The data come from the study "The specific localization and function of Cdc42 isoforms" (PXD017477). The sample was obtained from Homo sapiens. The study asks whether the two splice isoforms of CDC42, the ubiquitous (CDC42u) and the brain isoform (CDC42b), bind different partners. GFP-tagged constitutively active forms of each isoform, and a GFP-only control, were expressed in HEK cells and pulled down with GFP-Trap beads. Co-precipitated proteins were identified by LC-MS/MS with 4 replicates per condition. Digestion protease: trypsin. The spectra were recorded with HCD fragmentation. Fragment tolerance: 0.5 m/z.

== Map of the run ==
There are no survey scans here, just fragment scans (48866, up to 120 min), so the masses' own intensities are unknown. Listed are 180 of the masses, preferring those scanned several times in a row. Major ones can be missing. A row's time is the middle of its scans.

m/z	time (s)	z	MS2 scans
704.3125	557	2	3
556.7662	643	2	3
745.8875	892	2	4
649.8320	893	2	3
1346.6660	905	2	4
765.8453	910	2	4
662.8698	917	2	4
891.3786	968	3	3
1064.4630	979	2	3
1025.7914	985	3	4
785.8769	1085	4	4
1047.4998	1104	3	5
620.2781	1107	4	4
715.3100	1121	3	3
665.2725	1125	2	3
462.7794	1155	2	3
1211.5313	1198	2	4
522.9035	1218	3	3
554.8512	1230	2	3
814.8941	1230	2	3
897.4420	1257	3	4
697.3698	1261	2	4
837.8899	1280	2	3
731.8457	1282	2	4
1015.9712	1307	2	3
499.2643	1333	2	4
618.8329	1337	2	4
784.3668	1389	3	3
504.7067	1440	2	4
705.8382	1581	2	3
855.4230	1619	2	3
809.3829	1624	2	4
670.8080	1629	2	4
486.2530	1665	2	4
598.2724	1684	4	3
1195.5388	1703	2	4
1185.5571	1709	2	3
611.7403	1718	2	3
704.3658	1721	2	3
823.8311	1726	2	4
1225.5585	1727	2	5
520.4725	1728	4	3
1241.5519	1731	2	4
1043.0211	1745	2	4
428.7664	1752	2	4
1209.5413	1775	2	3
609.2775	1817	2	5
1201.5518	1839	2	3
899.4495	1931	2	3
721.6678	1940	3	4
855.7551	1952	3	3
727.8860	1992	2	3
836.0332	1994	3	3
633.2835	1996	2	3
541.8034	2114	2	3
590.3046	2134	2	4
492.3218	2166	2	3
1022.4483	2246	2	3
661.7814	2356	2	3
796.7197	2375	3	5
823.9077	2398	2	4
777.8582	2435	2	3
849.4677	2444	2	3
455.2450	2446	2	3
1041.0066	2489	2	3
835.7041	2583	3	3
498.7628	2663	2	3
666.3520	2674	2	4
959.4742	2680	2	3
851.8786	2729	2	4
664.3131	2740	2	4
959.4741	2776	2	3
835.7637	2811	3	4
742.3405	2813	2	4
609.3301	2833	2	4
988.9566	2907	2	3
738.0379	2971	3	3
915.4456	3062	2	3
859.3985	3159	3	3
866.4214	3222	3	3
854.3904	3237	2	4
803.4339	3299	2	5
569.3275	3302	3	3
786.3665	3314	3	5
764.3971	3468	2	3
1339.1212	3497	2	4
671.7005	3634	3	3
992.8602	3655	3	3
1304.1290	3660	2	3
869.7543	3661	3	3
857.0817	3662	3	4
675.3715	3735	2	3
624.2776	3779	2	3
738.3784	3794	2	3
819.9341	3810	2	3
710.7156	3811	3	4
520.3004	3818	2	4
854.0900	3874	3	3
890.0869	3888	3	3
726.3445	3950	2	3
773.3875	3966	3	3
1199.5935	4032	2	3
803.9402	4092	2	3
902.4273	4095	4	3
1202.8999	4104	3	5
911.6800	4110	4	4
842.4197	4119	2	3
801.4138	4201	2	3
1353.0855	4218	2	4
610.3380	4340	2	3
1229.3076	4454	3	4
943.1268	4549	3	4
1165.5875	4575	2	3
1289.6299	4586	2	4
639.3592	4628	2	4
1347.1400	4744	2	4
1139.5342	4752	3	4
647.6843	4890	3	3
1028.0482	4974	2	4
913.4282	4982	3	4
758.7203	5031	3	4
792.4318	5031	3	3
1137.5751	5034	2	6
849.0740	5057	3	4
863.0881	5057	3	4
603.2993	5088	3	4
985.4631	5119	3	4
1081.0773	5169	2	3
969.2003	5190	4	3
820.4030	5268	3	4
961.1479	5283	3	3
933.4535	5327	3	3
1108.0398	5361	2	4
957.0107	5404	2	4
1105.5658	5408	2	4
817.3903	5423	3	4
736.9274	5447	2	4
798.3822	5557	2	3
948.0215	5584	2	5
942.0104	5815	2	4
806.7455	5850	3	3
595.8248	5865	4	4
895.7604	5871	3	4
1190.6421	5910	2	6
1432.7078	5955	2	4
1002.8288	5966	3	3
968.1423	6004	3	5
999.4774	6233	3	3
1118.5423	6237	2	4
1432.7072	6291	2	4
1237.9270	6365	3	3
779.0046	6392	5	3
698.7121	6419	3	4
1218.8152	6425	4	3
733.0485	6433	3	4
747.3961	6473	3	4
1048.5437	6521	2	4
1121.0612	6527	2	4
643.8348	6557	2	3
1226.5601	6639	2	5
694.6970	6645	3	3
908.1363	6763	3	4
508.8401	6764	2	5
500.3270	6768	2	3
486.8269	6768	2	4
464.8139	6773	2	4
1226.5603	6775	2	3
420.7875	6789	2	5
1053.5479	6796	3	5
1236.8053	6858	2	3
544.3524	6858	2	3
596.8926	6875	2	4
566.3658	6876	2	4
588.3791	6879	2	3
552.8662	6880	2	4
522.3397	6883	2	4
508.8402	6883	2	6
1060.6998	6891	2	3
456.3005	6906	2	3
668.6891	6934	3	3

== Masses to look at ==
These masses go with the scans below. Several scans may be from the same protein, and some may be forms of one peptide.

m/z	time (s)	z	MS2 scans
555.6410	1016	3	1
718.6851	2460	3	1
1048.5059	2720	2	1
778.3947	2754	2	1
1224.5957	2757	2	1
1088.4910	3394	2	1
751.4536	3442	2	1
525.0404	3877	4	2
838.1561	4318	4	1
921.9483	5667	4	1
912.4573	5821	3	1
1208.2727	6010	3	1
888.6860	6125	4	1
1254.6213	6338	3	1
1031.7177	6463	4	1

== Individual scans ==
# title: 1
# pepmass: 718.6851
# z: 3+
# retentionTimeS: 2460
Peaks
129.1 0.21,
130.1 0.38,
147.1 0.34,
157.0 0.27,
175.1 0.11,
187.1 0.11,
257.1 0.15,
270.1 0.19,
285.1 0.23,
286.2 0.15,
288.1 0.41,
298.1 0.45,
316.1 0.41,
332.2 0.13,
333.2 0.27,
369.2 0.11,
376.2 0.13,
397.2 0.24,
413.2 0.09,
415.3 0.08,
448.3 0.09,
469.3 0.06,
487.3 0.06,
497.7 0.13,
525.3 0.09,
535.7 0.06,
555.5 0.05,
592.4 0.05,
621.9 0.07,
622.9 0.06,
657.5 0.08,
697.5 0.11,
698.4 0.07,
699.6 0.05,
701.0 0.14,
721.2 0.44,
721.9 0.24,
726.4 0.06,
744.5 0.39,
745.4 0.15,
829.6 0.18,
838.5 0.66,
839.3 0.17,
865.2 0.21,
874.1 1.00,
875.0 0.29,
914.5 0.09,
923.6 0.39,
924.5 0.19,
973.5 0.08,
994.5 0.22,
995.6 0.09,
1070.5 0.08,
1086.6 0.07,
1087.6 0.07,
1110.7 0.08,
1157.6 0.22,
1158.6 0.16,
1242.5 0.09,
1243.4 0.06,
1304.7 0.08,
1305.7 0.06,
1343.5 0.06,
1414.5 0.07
Leading candidate: unknown

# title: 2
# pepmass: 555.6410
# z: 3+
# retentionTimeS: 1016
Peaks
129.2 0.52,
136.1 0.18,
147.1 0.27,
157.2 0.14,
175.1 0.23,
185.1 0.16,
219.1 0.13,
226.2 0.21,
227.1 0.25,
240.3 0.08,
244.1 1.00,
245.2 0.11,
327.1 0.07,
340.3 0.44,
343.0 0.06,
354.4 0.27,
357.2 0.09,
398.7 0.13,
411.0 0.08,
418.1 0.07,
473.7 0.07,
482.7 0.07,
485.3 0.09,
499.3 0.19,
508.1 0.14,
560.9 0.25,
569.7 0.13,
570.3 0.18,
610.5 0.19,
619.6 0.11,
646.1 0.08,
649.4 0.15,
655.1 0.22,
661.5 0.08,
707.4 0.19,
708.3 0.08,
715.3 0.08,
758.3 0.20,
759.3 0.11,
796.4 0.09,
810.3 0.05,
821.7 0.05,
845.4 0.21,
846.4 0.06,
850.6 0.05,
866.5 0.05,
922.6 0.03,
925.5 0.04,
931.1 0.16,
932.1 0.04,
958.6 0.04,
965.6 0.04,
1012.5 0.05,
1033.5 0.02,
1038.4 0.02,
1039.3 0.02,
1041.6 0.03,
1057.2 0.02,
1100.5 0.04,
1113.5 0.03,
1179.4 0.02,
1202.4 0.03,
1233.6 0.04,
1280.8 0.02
Leading candidate: VGRADAHLGSSSVALPK [high]
Source protein: Torsin-1A-interacting protein 2 (TOR1AIP2, Q8NFQ8)
Assignments:
| m/z | ion |
|---|---|
| 244.1 | y2 |
| 129.2 | a2 or y1-H2O |
| 354.4 | b7++ |
| 147.1 | y1 |
| 227.1 | y2-NH3 |
| 560.9 | b12-H2O++ |
| 655.1 | b14++ |
| 845.4 | y9 |
| 226.2 | y2-H2O |
| 499.3 | b5 |
| 707.4 | b7 |
| 610.5 | b13-H2O++ |
| 570.3 | b6 |
| 157.2 | b2 or b3++ |
| 569.7 | b12++ |
| 619.6 | b13++ |
| 357.2 | y3 |
| 708.3 | b7 isotope |
| 411.0 | b8++ |
| 473.7 | b10-H2O++ |
| 482.7 | b10++ |
| 846.4 | y9 isotope |
| 958.6 | y10 |
| 1033.5 | b11-H2O |

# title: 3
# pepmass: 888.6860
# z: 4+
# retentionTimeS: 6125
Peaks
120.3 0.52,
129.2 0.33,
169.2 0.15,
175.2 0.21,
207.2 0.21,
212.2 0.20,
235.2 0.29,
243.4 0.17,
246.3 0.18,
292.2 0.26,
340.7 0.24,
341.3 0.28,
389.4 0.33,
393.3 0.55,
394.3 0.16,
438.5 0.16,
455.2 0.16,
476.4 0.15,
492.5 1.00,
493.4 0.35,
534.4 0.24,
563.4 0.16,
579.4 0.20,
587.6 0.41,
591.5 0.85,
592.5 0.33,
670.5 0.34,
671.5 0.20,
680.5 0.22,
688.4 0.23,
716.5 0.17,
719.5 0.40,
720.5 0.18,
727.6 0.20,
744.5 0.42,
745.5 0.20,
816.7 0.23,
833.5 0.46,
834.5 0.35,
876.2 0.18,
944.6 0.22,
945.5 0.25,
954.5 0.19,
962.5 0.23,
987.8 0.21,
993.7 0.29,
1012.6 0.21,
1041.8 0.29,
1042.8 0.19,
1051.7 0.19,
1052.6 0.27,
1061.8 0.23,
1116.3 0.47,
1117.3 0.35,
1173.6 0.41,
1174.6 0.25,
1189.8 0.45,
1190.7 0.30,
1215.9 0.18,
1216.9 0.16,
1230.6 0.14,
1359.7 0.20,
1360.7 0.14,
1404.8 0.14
Leading candidate: FSQMLHPIFEEASDVIKEEFPN[Deamidated]ENQVVFAR [low] or FSQMLHPIFEEASDVIKEEFPNENQVVFAR via the M+1 peak [very low]
Either deamidation, or the instrument picked a heavier isotope.
Source protein: Endoplasmic reticulum resident protein 44 (ERP44, Q9BS26), if the peptide is right
Assignments under the best match:
| m/z | ion |
|---|---|
| 492.5 | y4 |
| 591.5 | y5 |
| 393.3 | y3 |
| 120.3 | immonium F |
| 1116.3 | b19++ |
| 833.5 | y7 |
| 1189.8 | b20++ |
| 744.5 | b6 |
| 719.5 | y6 |
| 493.4 | y4 isotope |
| 592.5 | y5 isotope |
| 235.2 | b2 |
| 1052.6 | y18-H2O++ |
| 945.5 | b24+++ or y8-NH3 |
| 1061.8 | y18++ |
| 962.5 | y8 |
| 944.6 | y8-H2O |
| 680.5 | b11++ |
| 175.2 | y1 |
| 207.2 | a2 |
| 745.5 | b6 isotope |
| 579.4 | a5 |
| 1359.7 | b11 |
| 954.5 | b8 |
| 1051.7 | b18++ |
| 246.3 | y2 |
| 720.5 | y6 isotope |
| 394.3 | y3 isotope |
| 1360.7 | b11 isotope |
| 1404.8 | y24++ |
| 1230.6 | b10 |

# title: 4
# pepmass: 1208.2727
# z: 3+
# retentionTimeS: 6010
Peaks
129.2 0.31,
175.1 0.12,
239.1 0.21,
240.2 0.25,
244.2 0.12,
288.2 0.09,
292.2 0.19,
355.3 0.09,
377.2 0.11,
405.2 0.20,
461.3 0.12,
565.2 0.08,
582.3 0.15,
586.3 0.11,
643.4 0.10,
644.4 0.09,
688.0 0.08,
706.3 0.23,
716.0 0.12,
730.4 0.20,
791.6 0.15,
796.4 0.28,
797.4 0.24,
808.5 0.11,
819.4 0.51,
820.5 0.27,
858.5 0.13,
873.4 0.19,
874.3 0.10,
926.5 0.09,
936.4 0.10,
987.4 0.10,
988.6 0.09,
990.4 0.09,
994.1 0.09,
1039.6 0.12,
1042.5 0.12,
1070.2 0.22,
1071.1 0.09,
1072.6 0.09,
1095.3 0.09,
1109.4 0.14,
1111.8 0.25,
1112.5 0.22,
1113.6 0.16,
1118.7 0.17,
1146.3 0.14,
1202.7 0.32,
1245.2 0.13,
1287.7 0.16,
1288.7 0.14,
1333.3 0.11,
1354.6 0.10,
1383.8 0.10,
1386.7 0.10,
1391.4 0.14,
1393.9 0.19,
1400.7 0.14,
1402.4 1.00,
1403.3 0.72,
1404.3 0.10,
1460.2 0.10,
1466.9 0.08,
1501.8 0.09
Leading candidate: DGIEPGHIPGTVNIPFTDFLSQEGLEKSPEEIR via the M+1 peak [fairly high]
Source protein: 3-mercaptopyruvate sulfurtransferase (MPST, P25325)
Assignments:
| m/z | ion |
|---|---|
| 1402.4 | y25++ |
| 819.4 | b8 |
| 820.5 | b8 isotope |
| 1111.8 | y19++ |
| 706.3 | b7 |
| 1070.2 | y29+++ |
| 730.4 | y6 |
| 873.4 | b17++ |
| 1287.7 | b13 |
| 1400.7 | b14 |
| 1288.7 | b13 isotope |
| 858.5 | y7 |
| 175.1 | y1 |
| 987.4 | y8 |
| 643.4 | y5 |
| 1383.8 | b14-NH3 |
| 994.1 | b28+++ |
| 288.2 | y2 |
| 1501.8 | y13 |

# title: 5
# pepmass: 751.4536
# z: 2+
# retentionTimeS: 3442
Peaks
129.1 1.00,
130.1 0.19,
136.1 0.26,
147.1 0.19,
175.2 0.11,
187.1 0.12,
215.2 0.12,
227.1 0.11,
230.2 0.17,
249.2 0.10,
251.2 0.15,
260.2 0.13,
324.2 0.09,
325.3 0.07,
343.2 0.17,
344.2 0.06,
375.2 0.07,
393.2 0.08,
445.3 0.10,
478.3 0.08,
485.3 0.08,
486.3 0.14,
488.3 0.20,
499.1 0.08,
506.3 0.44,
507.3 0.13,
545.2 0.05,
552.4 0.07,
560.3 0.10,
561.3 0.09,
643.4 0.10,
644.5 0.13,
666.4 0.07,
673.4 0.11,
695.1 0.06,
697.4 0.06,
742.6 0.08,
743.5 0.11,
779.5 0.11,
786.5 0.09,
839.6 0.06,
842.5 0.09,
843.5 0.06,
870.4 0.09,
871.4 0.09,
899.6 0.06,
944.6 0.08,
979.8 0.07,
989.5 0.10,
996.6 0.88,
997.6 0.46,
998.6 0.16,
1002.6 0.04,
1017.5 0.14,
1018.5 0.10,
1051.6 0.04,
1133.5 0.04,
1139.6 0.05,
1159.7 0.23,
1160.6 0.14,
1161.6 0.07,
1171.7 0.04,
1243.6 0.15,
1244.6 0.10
Leading candidate: LTKYPLLLDNIAK [high]
Source protein: Rho guanine nucleotide exchange factor 12 (ARHGEF12, Q9NZN5)
Assignments:
| m/z | ion |
|---|---|
| 129.1 | y1-H2O |
| 996.6 | y9 |
| 997.6 | y9 isotope |
| 506.3 | b4 |
| 136.1 | immonium Y |
| 1159.7 | y10 |
| 488.3 | b4-H2O |
| 147.1 | y1 |
| 343.2 | b3 |
| 1160.6 | y10 isotope |
| 644.5 | y11++ |
| 507.3 | b4 isotope |
| 215.2 | b2 |
| 187.1 | a2 |
| 673.4 | y6 |
| 445.3 | y4 |
| 560.3 | y5 |
| 786.5 | y7 |
| 742.6 | p-H2O++ |
| 499.1 | y9++ |
| 478.3 | a4 |
| 899.6 | y8 |
| 695.1 | y12++ |
| 1171.7 | b10 |

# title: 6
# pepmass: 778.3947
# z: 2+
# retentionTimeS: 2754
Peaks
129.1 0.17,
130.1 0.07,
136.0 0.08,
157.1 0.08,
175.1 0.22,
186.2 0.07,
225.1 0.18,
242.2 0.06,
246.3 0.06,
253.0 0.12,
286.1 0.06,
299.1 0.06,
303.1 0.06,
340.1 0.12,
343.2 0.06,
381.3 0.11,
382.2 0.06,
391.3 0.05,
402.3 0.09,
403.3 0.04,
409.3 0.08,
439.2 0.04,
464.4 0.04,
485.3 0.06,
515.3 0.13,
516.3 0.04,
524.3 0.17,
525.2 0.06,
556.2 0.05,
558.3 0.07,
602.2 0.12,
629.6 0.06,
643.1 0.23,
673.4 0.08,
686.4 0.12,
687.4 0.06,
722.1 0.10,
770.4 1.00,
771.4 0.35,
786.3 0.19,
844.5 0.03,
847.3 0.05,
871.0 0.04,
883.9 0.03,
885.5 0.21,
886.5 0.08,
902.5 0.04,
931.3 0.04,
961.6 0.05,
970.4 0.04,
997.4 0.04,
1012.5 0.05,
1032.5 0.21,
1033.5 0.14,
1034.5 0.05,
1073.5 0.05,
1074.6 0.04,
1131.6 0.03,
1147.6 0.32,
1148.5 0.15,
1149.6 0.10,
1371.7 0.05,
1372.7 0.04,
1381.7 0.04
Leading candidate: IASHDFDPTGLVQR [high]
Source protein: a variant or close relative of Rho guanine nucleotide exchange factor 12 (ARHGEF12, Q9NZN5)
Assignments:
| m/z | ion |
|---|---|
| 770.4 | y7 |
| 771.4 | y7 isotope |
| 1147.6 | y10 |
| 643.1 | y11++ |
| 175.1 | y1 |
| 885.5 | y8 |
| 1032.5 | y9 |
| 786.3 | b7 |
| 524.3 | b5 |
| 1148.5 | y10 isotope |
| 1033.5 | y9 isotope |
| 515.3 | y4 |
| 686.4 | y12++ |
| 381.3 | a4 |
| 722.1 | y13++ |
| 402.3 | y3 |
| 673.4 | y6 |
| 886.5 | y8 isotope |
| 409.3 | b4 |
| 286.1 | y2-NH3 |
| 303.1 | y2 |
| 525.2 | b5 isotope |
| 1371.7 | y12 |
| 516.3 | y4 isotope |
| 1372.7 | y12 isotope |
| 1381.7 | b13 |

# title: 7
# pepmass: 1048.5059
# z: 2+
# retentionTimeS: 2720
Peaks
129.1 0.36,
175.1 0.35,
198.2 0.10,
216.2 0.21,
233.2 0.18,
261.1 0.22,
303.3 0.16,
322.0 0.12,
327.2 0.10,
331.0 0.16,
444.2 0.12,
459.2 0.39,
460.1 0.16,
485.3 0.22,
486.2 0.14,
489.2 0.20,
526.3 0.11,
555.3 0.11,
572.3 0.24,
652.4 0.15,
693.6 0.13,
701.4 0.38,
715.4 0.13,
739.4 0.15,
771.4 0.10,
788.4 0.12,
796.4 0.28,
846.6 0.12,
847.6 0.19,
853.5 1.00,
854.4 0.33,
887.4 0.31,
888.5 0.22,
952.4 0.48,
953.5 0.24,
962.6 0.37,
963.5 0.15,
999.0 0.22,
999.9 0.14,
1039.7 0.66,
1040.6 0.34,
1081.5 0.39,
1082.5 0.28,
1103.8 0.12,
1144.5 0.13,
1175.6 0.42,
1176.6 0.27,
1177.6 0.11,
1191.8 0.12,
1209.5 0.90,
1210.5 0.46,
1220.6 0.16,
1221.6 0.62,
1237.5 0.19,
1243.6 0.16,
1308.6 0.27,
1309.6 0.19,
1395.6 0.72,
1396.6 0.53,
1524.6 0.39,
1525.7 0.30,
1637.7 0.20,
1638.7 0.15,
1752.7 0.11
Leading candidate: KSQDLESVQEVGGSYWQR [high]
Source protein: HEAT repeat-containing protein 1 (HEATR1, Q9H583)
Assignments:
| m/z | ion |
|---|---|
| 853.5 | y7 |
| 1209.5 | y10 |
| 1395.6 | y12 |
| 1039.7 | p-H2O++ |
| 1396.6 | y12 isotope |
| 952.4 | y8 |
| 1210.5 | y10 isotope |
| 1524.6 | y13 |
| 1081.5 | y9 |
| 459.2 | b4 |
| 701.4 | b6 |
| 175.1 | y1 |
| 854.4 | y7 isotope |
| 887.4 | b8 |
| 1525.7 | y13 isotope |
| 796.4 | y6 |
| 1082.5 | y9 isotope |
| 1308.6 | y11 |
| 953.5 | y8 isotope |
| 572.3 | b5 |
| 888.5 | b8 isotope |
| 216.2 | b2 |
| 489.2 | y3 |
| 1637.7 | y14 |
| 1309.6 | y11 isotope |
| 303.3 | y2 |
| 460.1 | b4 isotope |
| 1243.6 | b11 |
| 652.4 | y4 |
| 1638.7 | y14 isotope |
| 739.4 | y5 |
| 1144.5 | b10 |
| 788.4 | b7 |
| 555.3 | b5-NH3 |
| 1752.7 | y15 |
| 327.2 | b3-NH3 |
| 198.2 | b2-H2O |
| 771.4 | b7-NH3 |

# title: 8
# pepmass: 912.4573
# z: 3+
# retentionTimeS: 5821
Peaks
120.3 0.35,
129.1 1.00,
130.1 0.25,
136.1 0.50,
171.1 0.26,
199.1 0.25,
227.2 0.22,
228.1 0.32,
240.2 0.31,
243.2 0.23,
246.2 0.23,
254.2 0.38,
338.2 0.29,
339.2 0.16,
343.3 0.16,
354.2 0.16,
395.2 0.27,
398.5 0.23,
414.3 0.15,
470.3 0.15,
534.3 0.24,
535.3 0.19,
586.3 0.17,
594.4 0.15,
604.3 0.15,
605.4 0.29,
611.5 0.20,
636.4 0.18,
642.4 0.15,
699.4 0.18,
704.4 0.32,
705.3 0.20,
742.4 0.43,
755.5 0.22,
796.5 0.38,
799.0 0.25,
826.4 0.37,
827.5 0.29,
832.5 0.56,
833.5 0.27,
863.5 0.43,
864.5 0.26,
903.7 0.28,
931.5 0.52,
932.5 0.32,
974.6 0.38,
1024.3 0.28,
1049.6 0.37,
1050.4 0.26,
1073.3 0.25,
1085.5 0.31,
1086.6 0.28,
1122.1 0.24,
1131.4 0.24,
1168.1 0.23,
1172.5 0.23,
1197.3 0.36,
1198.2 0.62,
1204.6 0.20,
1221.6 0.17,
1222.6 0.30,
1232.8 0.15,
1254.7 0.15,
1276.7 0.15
Leading candidate: unassigned

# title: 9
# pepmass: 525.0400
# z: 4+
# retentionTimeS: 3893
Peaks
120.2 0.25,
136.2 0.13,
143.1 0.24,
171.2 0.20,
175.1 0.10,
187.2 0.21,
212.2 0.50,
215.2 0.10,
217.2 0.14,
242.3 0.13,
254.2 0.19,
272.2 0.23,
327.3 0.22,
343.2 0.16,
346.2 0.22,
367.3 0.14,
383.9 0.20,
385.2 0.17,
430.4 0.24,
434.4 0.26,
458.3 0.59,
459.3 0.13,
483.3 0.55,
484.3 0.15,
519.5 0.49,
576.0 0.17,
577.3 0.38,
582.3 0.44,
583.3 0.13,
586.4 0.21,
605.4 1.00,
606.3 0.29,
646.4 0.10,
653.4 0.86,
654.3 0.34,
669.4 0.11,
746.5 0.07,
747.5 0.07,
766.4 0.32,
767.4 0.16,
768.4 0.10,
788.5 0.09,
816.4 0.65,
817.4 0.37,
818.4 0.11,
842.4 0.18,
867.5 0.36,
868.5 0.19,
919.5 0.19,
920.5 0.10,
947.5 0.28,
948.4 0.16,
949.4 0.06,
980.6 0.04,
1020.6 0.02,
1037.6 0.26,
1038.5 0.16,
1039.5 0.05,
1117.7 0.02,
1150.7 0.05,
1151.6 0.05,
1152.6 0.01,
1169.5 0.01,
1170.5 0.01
Leading candidate: unassigned

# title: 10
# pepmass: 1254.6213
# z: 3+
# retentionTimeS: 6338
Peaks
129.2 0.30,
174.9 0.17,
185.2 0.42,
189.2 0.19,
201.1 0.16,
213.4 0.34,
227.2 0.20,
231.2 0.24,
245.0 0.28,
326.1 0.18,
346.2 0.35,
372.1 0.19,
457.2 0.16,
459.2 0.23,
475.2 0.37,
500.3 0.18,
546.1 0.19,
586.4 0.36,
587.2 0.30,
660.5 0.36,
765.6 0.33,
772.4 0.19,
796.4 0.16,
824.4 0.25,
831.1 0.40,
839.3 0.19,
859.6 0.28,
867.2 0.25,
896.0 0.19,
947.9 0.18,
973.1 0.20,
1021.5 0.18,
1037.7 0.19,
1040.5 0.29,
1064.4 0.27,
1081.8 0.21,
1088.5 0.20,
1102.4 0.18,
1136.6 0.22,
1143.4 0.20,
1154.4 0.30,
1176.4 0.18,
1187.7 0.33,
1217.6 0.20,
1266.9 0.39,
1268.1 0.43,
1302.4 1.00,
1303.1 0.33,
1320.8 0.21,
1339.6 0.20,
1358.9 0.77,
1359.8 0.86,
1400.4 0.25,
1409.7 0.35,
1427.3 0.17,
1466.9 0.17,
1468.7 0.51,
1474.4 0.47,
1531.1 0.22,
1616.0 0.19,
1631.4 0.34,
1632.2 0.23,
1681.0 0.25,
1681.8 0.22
Leading candidate: AALFQHRPPGPFPIMGPEEEGDSAAITEDEAVLVLG via the M+1 peak [low] or AALFQ[Deamidated]HRPPGPFPIMGPEEEGDSAAITEDEAVLVLG [very low]
Either deamidation, or the instrument picked a heavier isotope.
Source protein: Phosphorylase b kinase gamma catalytic chain, liver/testis isoform (PHKG2, P15735), if the peptide is right
Assignments under the best match:
| m/z | ion |
|---|---|
| 1302.4 | b25++ |
| 1358.9 | b26++ |
| 831.1 | b15++ |
| 1266.9 | b24++ |
| 660.5 | b12++ |
| 1631.4 | b31++ |
| 765.6 | b14++ |
| 1187.7 | b22++ |
| 859.6 | b16++ |
| 1064.4 | b30+++ |
| 1400.4 | b27-H2O++ |
| 824.4 | b7 |
| 1681.0 | b32++ |
| 1531.1 | b29++ |
| 189.2 | y2 |
| 1616.0 | y31++ |
| 1021.5 | b29+++ |
| 500.3 | y5 |
| 796.4 | a7 |

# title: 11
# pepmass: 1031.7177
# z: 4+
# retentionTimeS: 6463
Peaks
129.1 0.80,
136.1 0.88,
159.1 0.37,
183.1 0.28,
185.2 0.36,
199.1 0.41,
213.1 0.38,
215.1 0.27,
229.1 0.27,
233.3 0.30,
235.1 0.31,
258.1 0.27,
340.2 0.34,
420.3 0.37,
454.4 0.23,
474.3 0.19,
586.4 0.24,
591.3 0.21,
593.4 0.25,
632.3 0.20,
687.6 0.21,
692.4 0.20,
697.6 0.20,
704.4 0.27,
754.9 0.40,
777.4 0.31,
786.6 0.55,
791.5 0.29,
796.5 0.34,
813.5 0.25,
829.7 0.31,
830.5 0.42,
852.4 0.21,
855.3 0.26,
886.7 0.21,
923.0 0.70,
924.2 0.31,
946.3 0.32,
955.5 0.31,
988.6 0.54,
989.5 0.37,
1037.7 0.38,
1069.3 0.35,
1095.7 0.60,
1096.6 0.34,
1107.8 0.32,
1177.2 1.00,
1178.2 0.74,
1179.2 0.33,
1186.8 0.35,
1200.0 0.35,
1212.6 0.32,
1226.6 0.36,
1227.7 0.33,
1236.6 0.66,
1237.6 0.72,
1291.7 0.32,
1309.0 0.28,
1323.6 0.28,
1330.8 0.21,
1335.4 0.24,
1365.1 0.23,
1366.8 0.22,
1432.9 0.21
Leading candidate: NNKPLYSFEDNADYVYDVMWSPTHPALFACVDGMGR via the M+1 peak [medium] or NNKPLYSFEDN[+0.9840]ADYVYDVMWSPTHPALFACVDGMGR [very low]
Either deamidation, or the instrument picked a heavier isotope.
Source protein: Cytoplasmic dynein 1 intermediate chain 2 (DYNC1I2, Q13409)
Assignments under the best match:
| m/z | ion |
|---|---|
| 1177.2 | y21++ |
| 136.1 | immonium Y |
| 923.0 | y17++ |
| 1236.6 | y12 |
| 1095.7 | y20++ |
| 786.6 | y15++ |
| 988.6 | y18++ |
| 754.9 | b13++ |
| 159.1 | immonium W |
| 420.3 | y4 |
| 1226.6 | y22++ |
| 955.5 | y9 |
| 229.1 | b2 |
| 215.1 | y2-NH3 |
| 454.4 | b4 |
| 1366.8 | b23-H2O++ |
| 687.6 | y13++ |
| 692.4 | y19+++ |
| 697.6 | b12++ |

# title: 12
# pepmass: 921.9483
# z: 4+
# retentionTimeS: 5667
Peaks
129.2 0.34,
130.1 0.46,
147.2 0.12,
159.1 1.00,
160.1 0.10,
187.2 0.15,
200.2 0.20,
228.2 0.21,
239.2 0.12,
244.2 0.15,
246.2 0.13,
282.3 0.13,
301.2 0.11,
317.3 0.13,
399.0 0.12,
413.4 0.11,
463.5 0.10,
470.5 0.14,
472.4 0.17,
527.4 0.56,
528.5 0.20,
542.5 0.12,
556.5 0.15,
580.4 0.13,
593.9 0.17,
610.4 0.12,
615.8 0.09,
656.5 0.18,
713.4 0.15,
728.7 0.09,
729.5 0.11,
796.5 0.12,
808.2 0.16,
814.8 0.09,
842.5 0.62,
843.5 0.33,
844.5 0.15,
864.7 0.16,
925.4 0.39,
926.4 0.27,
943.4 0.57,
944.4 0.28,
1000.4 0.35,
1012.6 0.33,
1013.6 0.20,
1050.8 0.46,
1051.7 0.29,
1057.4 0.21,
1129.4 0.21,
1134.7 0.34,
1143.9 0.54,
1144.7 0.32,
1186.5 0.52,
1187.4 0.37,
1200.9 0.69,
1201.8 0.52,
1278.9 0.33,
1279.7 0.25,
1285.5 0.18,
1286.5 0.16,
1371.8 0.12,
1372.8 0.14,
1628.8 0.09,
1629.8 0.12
Leading candidate: HTQENCETWGVNGETGTLVDMKELGIWEPLAVK [fairly high]
Source protein: T-complex protein 1 subunit gamma (CCT3, P49368)
Assignments:
| m/z | ion |
|---|---|
| 159.1 | immonium W |
| 1200.9 | y22++ |
| 842.5 | y7 |
| 943.4 | b8 |
| 527.4 | y5 |
| 1143.9 | y21++ |
| 1186.5 | b10 |
| 1050.8 | y19++ |
| 130.1 | y1-NH3 |
| 925.4 | b8-H2O |
| 1187.4 | b10 isotope |
| 1000.4 | y18++ |
| 1134.7 | y21-H2O++ |
| 129.2 | y1-H2O |
| 843.5 | y7 isotope |
| 1278.9 | y24++ |
| 1012.6 | y9 |
| 944.4 | b8 isotope |
| 1129.4 | b9 |
| 228.2 | y2-H2O |
| 1013.6 | y9 isotope |
| 528.5 | y5 isotope |
| 1285.5 | b11 |
| 656.5 | y6 |
| 593.9 | b10++ |
| 472.4 | b8++ |
| 1286.5 | b11 isotope |
| 864.7 | y15++ |
| 713.4 | b6 |
| 246.2 | y2 |
| 317.3 | y3 |
| 239.2 | b2 |
| 1371.8 | y25++ |
| 610.4 | b5 |
| 147.2 | y1 |
| 1629.8 | y14 isotope |
| 1628.8 | y14 |

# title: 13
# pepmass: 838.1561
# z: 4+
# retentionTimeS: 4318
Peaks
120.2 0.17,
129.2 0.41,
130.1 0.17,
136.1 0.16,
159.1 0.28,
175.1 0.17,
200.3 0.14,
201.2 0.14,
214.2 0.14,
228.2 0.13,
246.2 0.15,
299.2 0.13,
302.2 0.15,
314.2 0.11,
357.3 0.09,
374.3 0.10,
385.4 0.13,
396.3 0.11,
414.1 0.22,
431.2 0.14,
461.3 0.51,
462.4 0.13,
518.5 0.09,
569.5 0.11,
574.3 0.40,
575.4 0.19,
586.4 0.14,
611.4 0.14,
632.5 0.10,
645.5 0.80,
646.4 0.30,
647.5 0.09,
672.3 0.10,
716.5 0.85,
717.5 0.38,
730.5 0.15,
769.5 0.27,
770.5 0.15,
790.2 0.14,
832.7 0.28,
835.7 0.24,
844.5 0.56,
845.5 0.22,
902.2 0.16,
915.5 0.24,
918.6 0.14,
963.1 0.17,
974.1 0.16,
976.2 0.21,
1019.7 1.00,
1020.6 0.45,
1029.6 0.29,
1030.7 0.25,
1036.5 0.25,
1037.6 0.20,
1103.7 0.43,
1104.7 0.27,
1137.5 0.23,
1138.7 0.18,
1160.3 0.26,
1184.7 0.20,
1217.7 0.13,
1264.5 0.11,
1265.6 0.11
Leading candidate: KIYCVACQELDSDVDKDNPALNAQAALSQAR [fairly high]
Source protein: Protein ZNRD2 (ZNRD2, O60232)
Assignments:
| m/z | ion |
|---|---|
| 716.5 | y7 |
| 645.5 | y6 |
| 844.5 | y8 |
| 461.3 | y4 |
| 574.3 | y5 |
| 717.5 | y7 isotope |
| 646.4 | y6 isotope |
| 1029.6 | y10 |
| 915.5 | y9 |
| 845.5 | y8 isotope |
| 575.4 | y5 isotope |
| 175.1 | y1 |
| 136.1 | immonium Y |
| 246.2 | y2 |
| 214.2 | a2 |
| 228.2 | y2-H2O |
| 462.4 | y4 isotope |
| 374.3 | y3 |

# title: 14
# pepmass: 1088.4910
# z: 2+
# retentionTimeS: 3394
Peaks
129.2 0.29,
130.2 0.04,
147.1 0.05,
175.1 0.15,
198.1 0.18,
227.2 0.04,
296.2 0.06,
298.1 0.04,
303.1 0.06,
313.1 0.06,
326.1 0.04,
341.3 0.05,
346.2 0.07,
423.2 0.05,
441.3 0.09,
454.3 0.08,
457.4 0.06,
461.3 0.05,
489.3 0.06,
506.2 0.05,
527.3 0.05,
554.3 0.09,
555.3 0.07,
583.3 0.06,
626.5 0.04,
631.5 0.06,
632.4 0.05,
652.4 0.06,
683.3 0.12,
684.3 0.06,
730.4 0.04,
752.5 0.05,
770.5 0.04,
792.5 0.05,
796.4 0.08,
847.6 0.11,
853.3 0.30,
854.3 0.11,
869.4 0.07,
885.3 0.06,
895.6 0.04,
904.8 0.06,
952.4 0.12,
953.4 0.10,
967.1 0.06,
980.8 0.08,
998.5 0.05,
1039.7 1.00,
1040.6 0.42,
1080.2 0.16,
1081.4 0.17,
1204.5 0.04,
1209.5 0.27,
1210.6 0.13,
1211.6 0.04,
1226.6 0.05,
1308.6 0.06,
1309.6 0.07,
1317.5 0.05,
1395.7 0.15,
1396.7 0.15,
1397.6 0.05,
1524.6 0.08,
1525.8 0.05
Compared with scan 7, the neutral mass is about 79.97 Da heavier. Recurring here: scan 7's y3, y6, y7, y8, y9, y10, y11 and y12. Moved by the same mass: that scan's b2 to 296.2.
Leading candidate: KS[Phospho]QDLESVQEVGGSYWQR [fairly high]
Source protein: HEAT repeat-containing protein 1 (HEATR1, Q9H583)
Assignments:
| m/z | ion |
|---|---|
| 1039.7 | p-H3PO4++ |
| 853.3 | y7 |
| 1209.5 | y10 |
| 198.1 | b2-H3PO4 |
| 1081.4 | y9 |
| 175.1 | y1 |
| 1396.7 | y12 isotope |
| 1395.7 | y12 |
| 1210.6 | y10 isotope |
| 952.4 | y8 |
| 683.3 | b6-H3PO4 |
| 854.3 | y7 isotope |
| 441.3 | b4-H3PO4 |
| 554.3 | b5-H3PO4 |
| 1524.6 | y13 or b14 |
| 796.4 | y6 |
| 869.4 | b8-H3PO4 |
| 1308.6 | y11 |
| 684.3 | b6-H3PO4 isotope |
| 296.2 | b2 |
| 303.1 | y2 |
| 489.3 | y3 |
| 770.5 | b7-H3PO4 |
| 326.1 | b3-H3PO4 |

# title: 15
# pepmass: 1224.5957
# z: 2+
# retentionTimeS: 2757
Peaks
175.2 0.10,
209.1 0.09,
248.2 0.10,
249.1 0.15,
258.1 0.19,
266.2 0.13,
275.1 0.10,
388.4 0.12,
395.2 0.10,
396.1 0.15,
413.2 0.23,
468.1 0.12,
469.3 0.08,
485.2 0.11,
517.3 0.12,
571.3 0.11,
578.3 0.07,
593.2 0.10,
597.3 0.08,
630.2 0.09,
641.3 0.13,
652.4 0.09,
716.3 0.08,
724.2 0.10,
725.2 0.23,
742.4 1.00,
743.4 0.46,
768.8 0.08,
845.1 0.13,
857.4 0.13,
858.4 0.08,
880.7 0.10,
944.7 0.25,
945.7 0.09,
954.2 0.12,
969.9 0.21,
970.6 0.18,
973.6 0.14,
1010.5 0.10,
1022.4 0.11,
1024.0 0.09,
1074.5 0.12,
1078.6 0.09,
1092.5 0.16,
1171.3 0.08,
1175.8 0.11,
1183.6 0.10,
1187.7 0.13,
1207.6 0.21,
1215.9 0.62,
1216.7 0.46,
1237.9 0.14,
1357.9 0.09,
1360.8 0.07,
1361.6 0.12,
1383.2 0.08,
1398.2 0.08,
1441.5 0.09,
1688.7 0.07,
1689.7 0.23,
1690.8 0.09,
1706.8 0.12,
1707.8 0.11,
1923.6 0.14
Leading candidate: QHFISFDTDRSGTVDPQELQK [fairly high]
Source protein: Sorcin (SRI, P30626)
Assignments:
| m/z | ion |
|---|---|
| 742.4 | y6 |
| 1215.9 | p-H2O++ |
| 743.4 | y6 isotope |
| 1689.7 | b15-NH3 |
| 413.2 | b3 |
| 258.1 | y2-NH3 |
| 396.1 | b3-NH3 |
| 249.1 | b2-NH3 |
| 266.2 | b2 |
| 845.1 | y15++ or b15-H2O++ |
| 857.4 | y7 or b7-H2O |
| 1074.5 | b9-NH3 |
| 1706.8 | b15 |
| 517.3 | y4 |
| 388.4 | y3 |
| 1707.8 | b15 isotope |
| 248.2 | b2-H2O |
| 275.1 | y2 |
| 1183.6 | y11-H2O |
| 395.2 | b3-H2O |
| 1357.9 | y12 |
| 1690.8 | b15-NH3 isotope |

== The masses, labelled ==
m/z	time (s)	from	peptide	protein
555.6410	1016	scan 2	VGRADAHLGSSSVALPK	TOR1AIP2
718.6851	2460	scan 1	not assigned	-
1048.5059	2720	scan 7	KSQDLESVQEVGGSYWQR	HEATR1
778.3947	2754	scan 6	IASHDFDPTGLVQR	a variant or close relative of ARHGEF12
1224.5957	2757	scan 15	QHFISFDTDRSGTVDPQELQK	SRI
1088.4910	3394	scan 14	KS[Phospho]QDLESVQEVGGSYWQR	HEATR1
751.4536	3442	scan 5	LTKYPLLLDNIAK	ARHGEF12
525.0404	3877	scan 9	not assigned	-
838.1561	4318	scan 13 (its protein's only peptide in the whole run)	KIYCVACQELDSDVDKDNPALNAQAALSQAR	ZNRD2 (rests on one peptide)
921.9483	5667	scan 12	HTQENCETWGVNGETGTLVDMKELGIWEPLAVK	CCT3
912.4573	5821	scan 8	not assigned	-
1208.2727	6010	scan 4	DGIEPGHIPGTVNIPFTDFLSQEGLEKSPEEIR via the M+1 peak	MPST
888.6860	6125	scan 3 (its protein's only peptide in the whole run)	FSQMLHPIFEEASDVIKEEFPN[Deamidated]ENQVVFAR (uncertain)	ERP44, if the peptide is right (rests on one peptide)
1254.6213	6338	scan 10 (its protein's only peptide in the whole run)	AALFQHRPPGPFPIMGPEEEGDSAAITEDEAVLVLG via the M+1 peak (uncertain)	PHKG2, if the peptide is right (rests on one peptide)
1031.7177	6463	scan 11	NNKPLYSFEDNADYVYDVMWSPTHPALFACVDGMGR via the M+1 peak (uncertain)	DYNC1I2

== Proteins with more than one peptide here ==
- Scans 5 and 6: 2 peptides of Rho guanine nucleotide exchange factor 12 (ARHGEF12, Q9NZN5) or of its close relatives.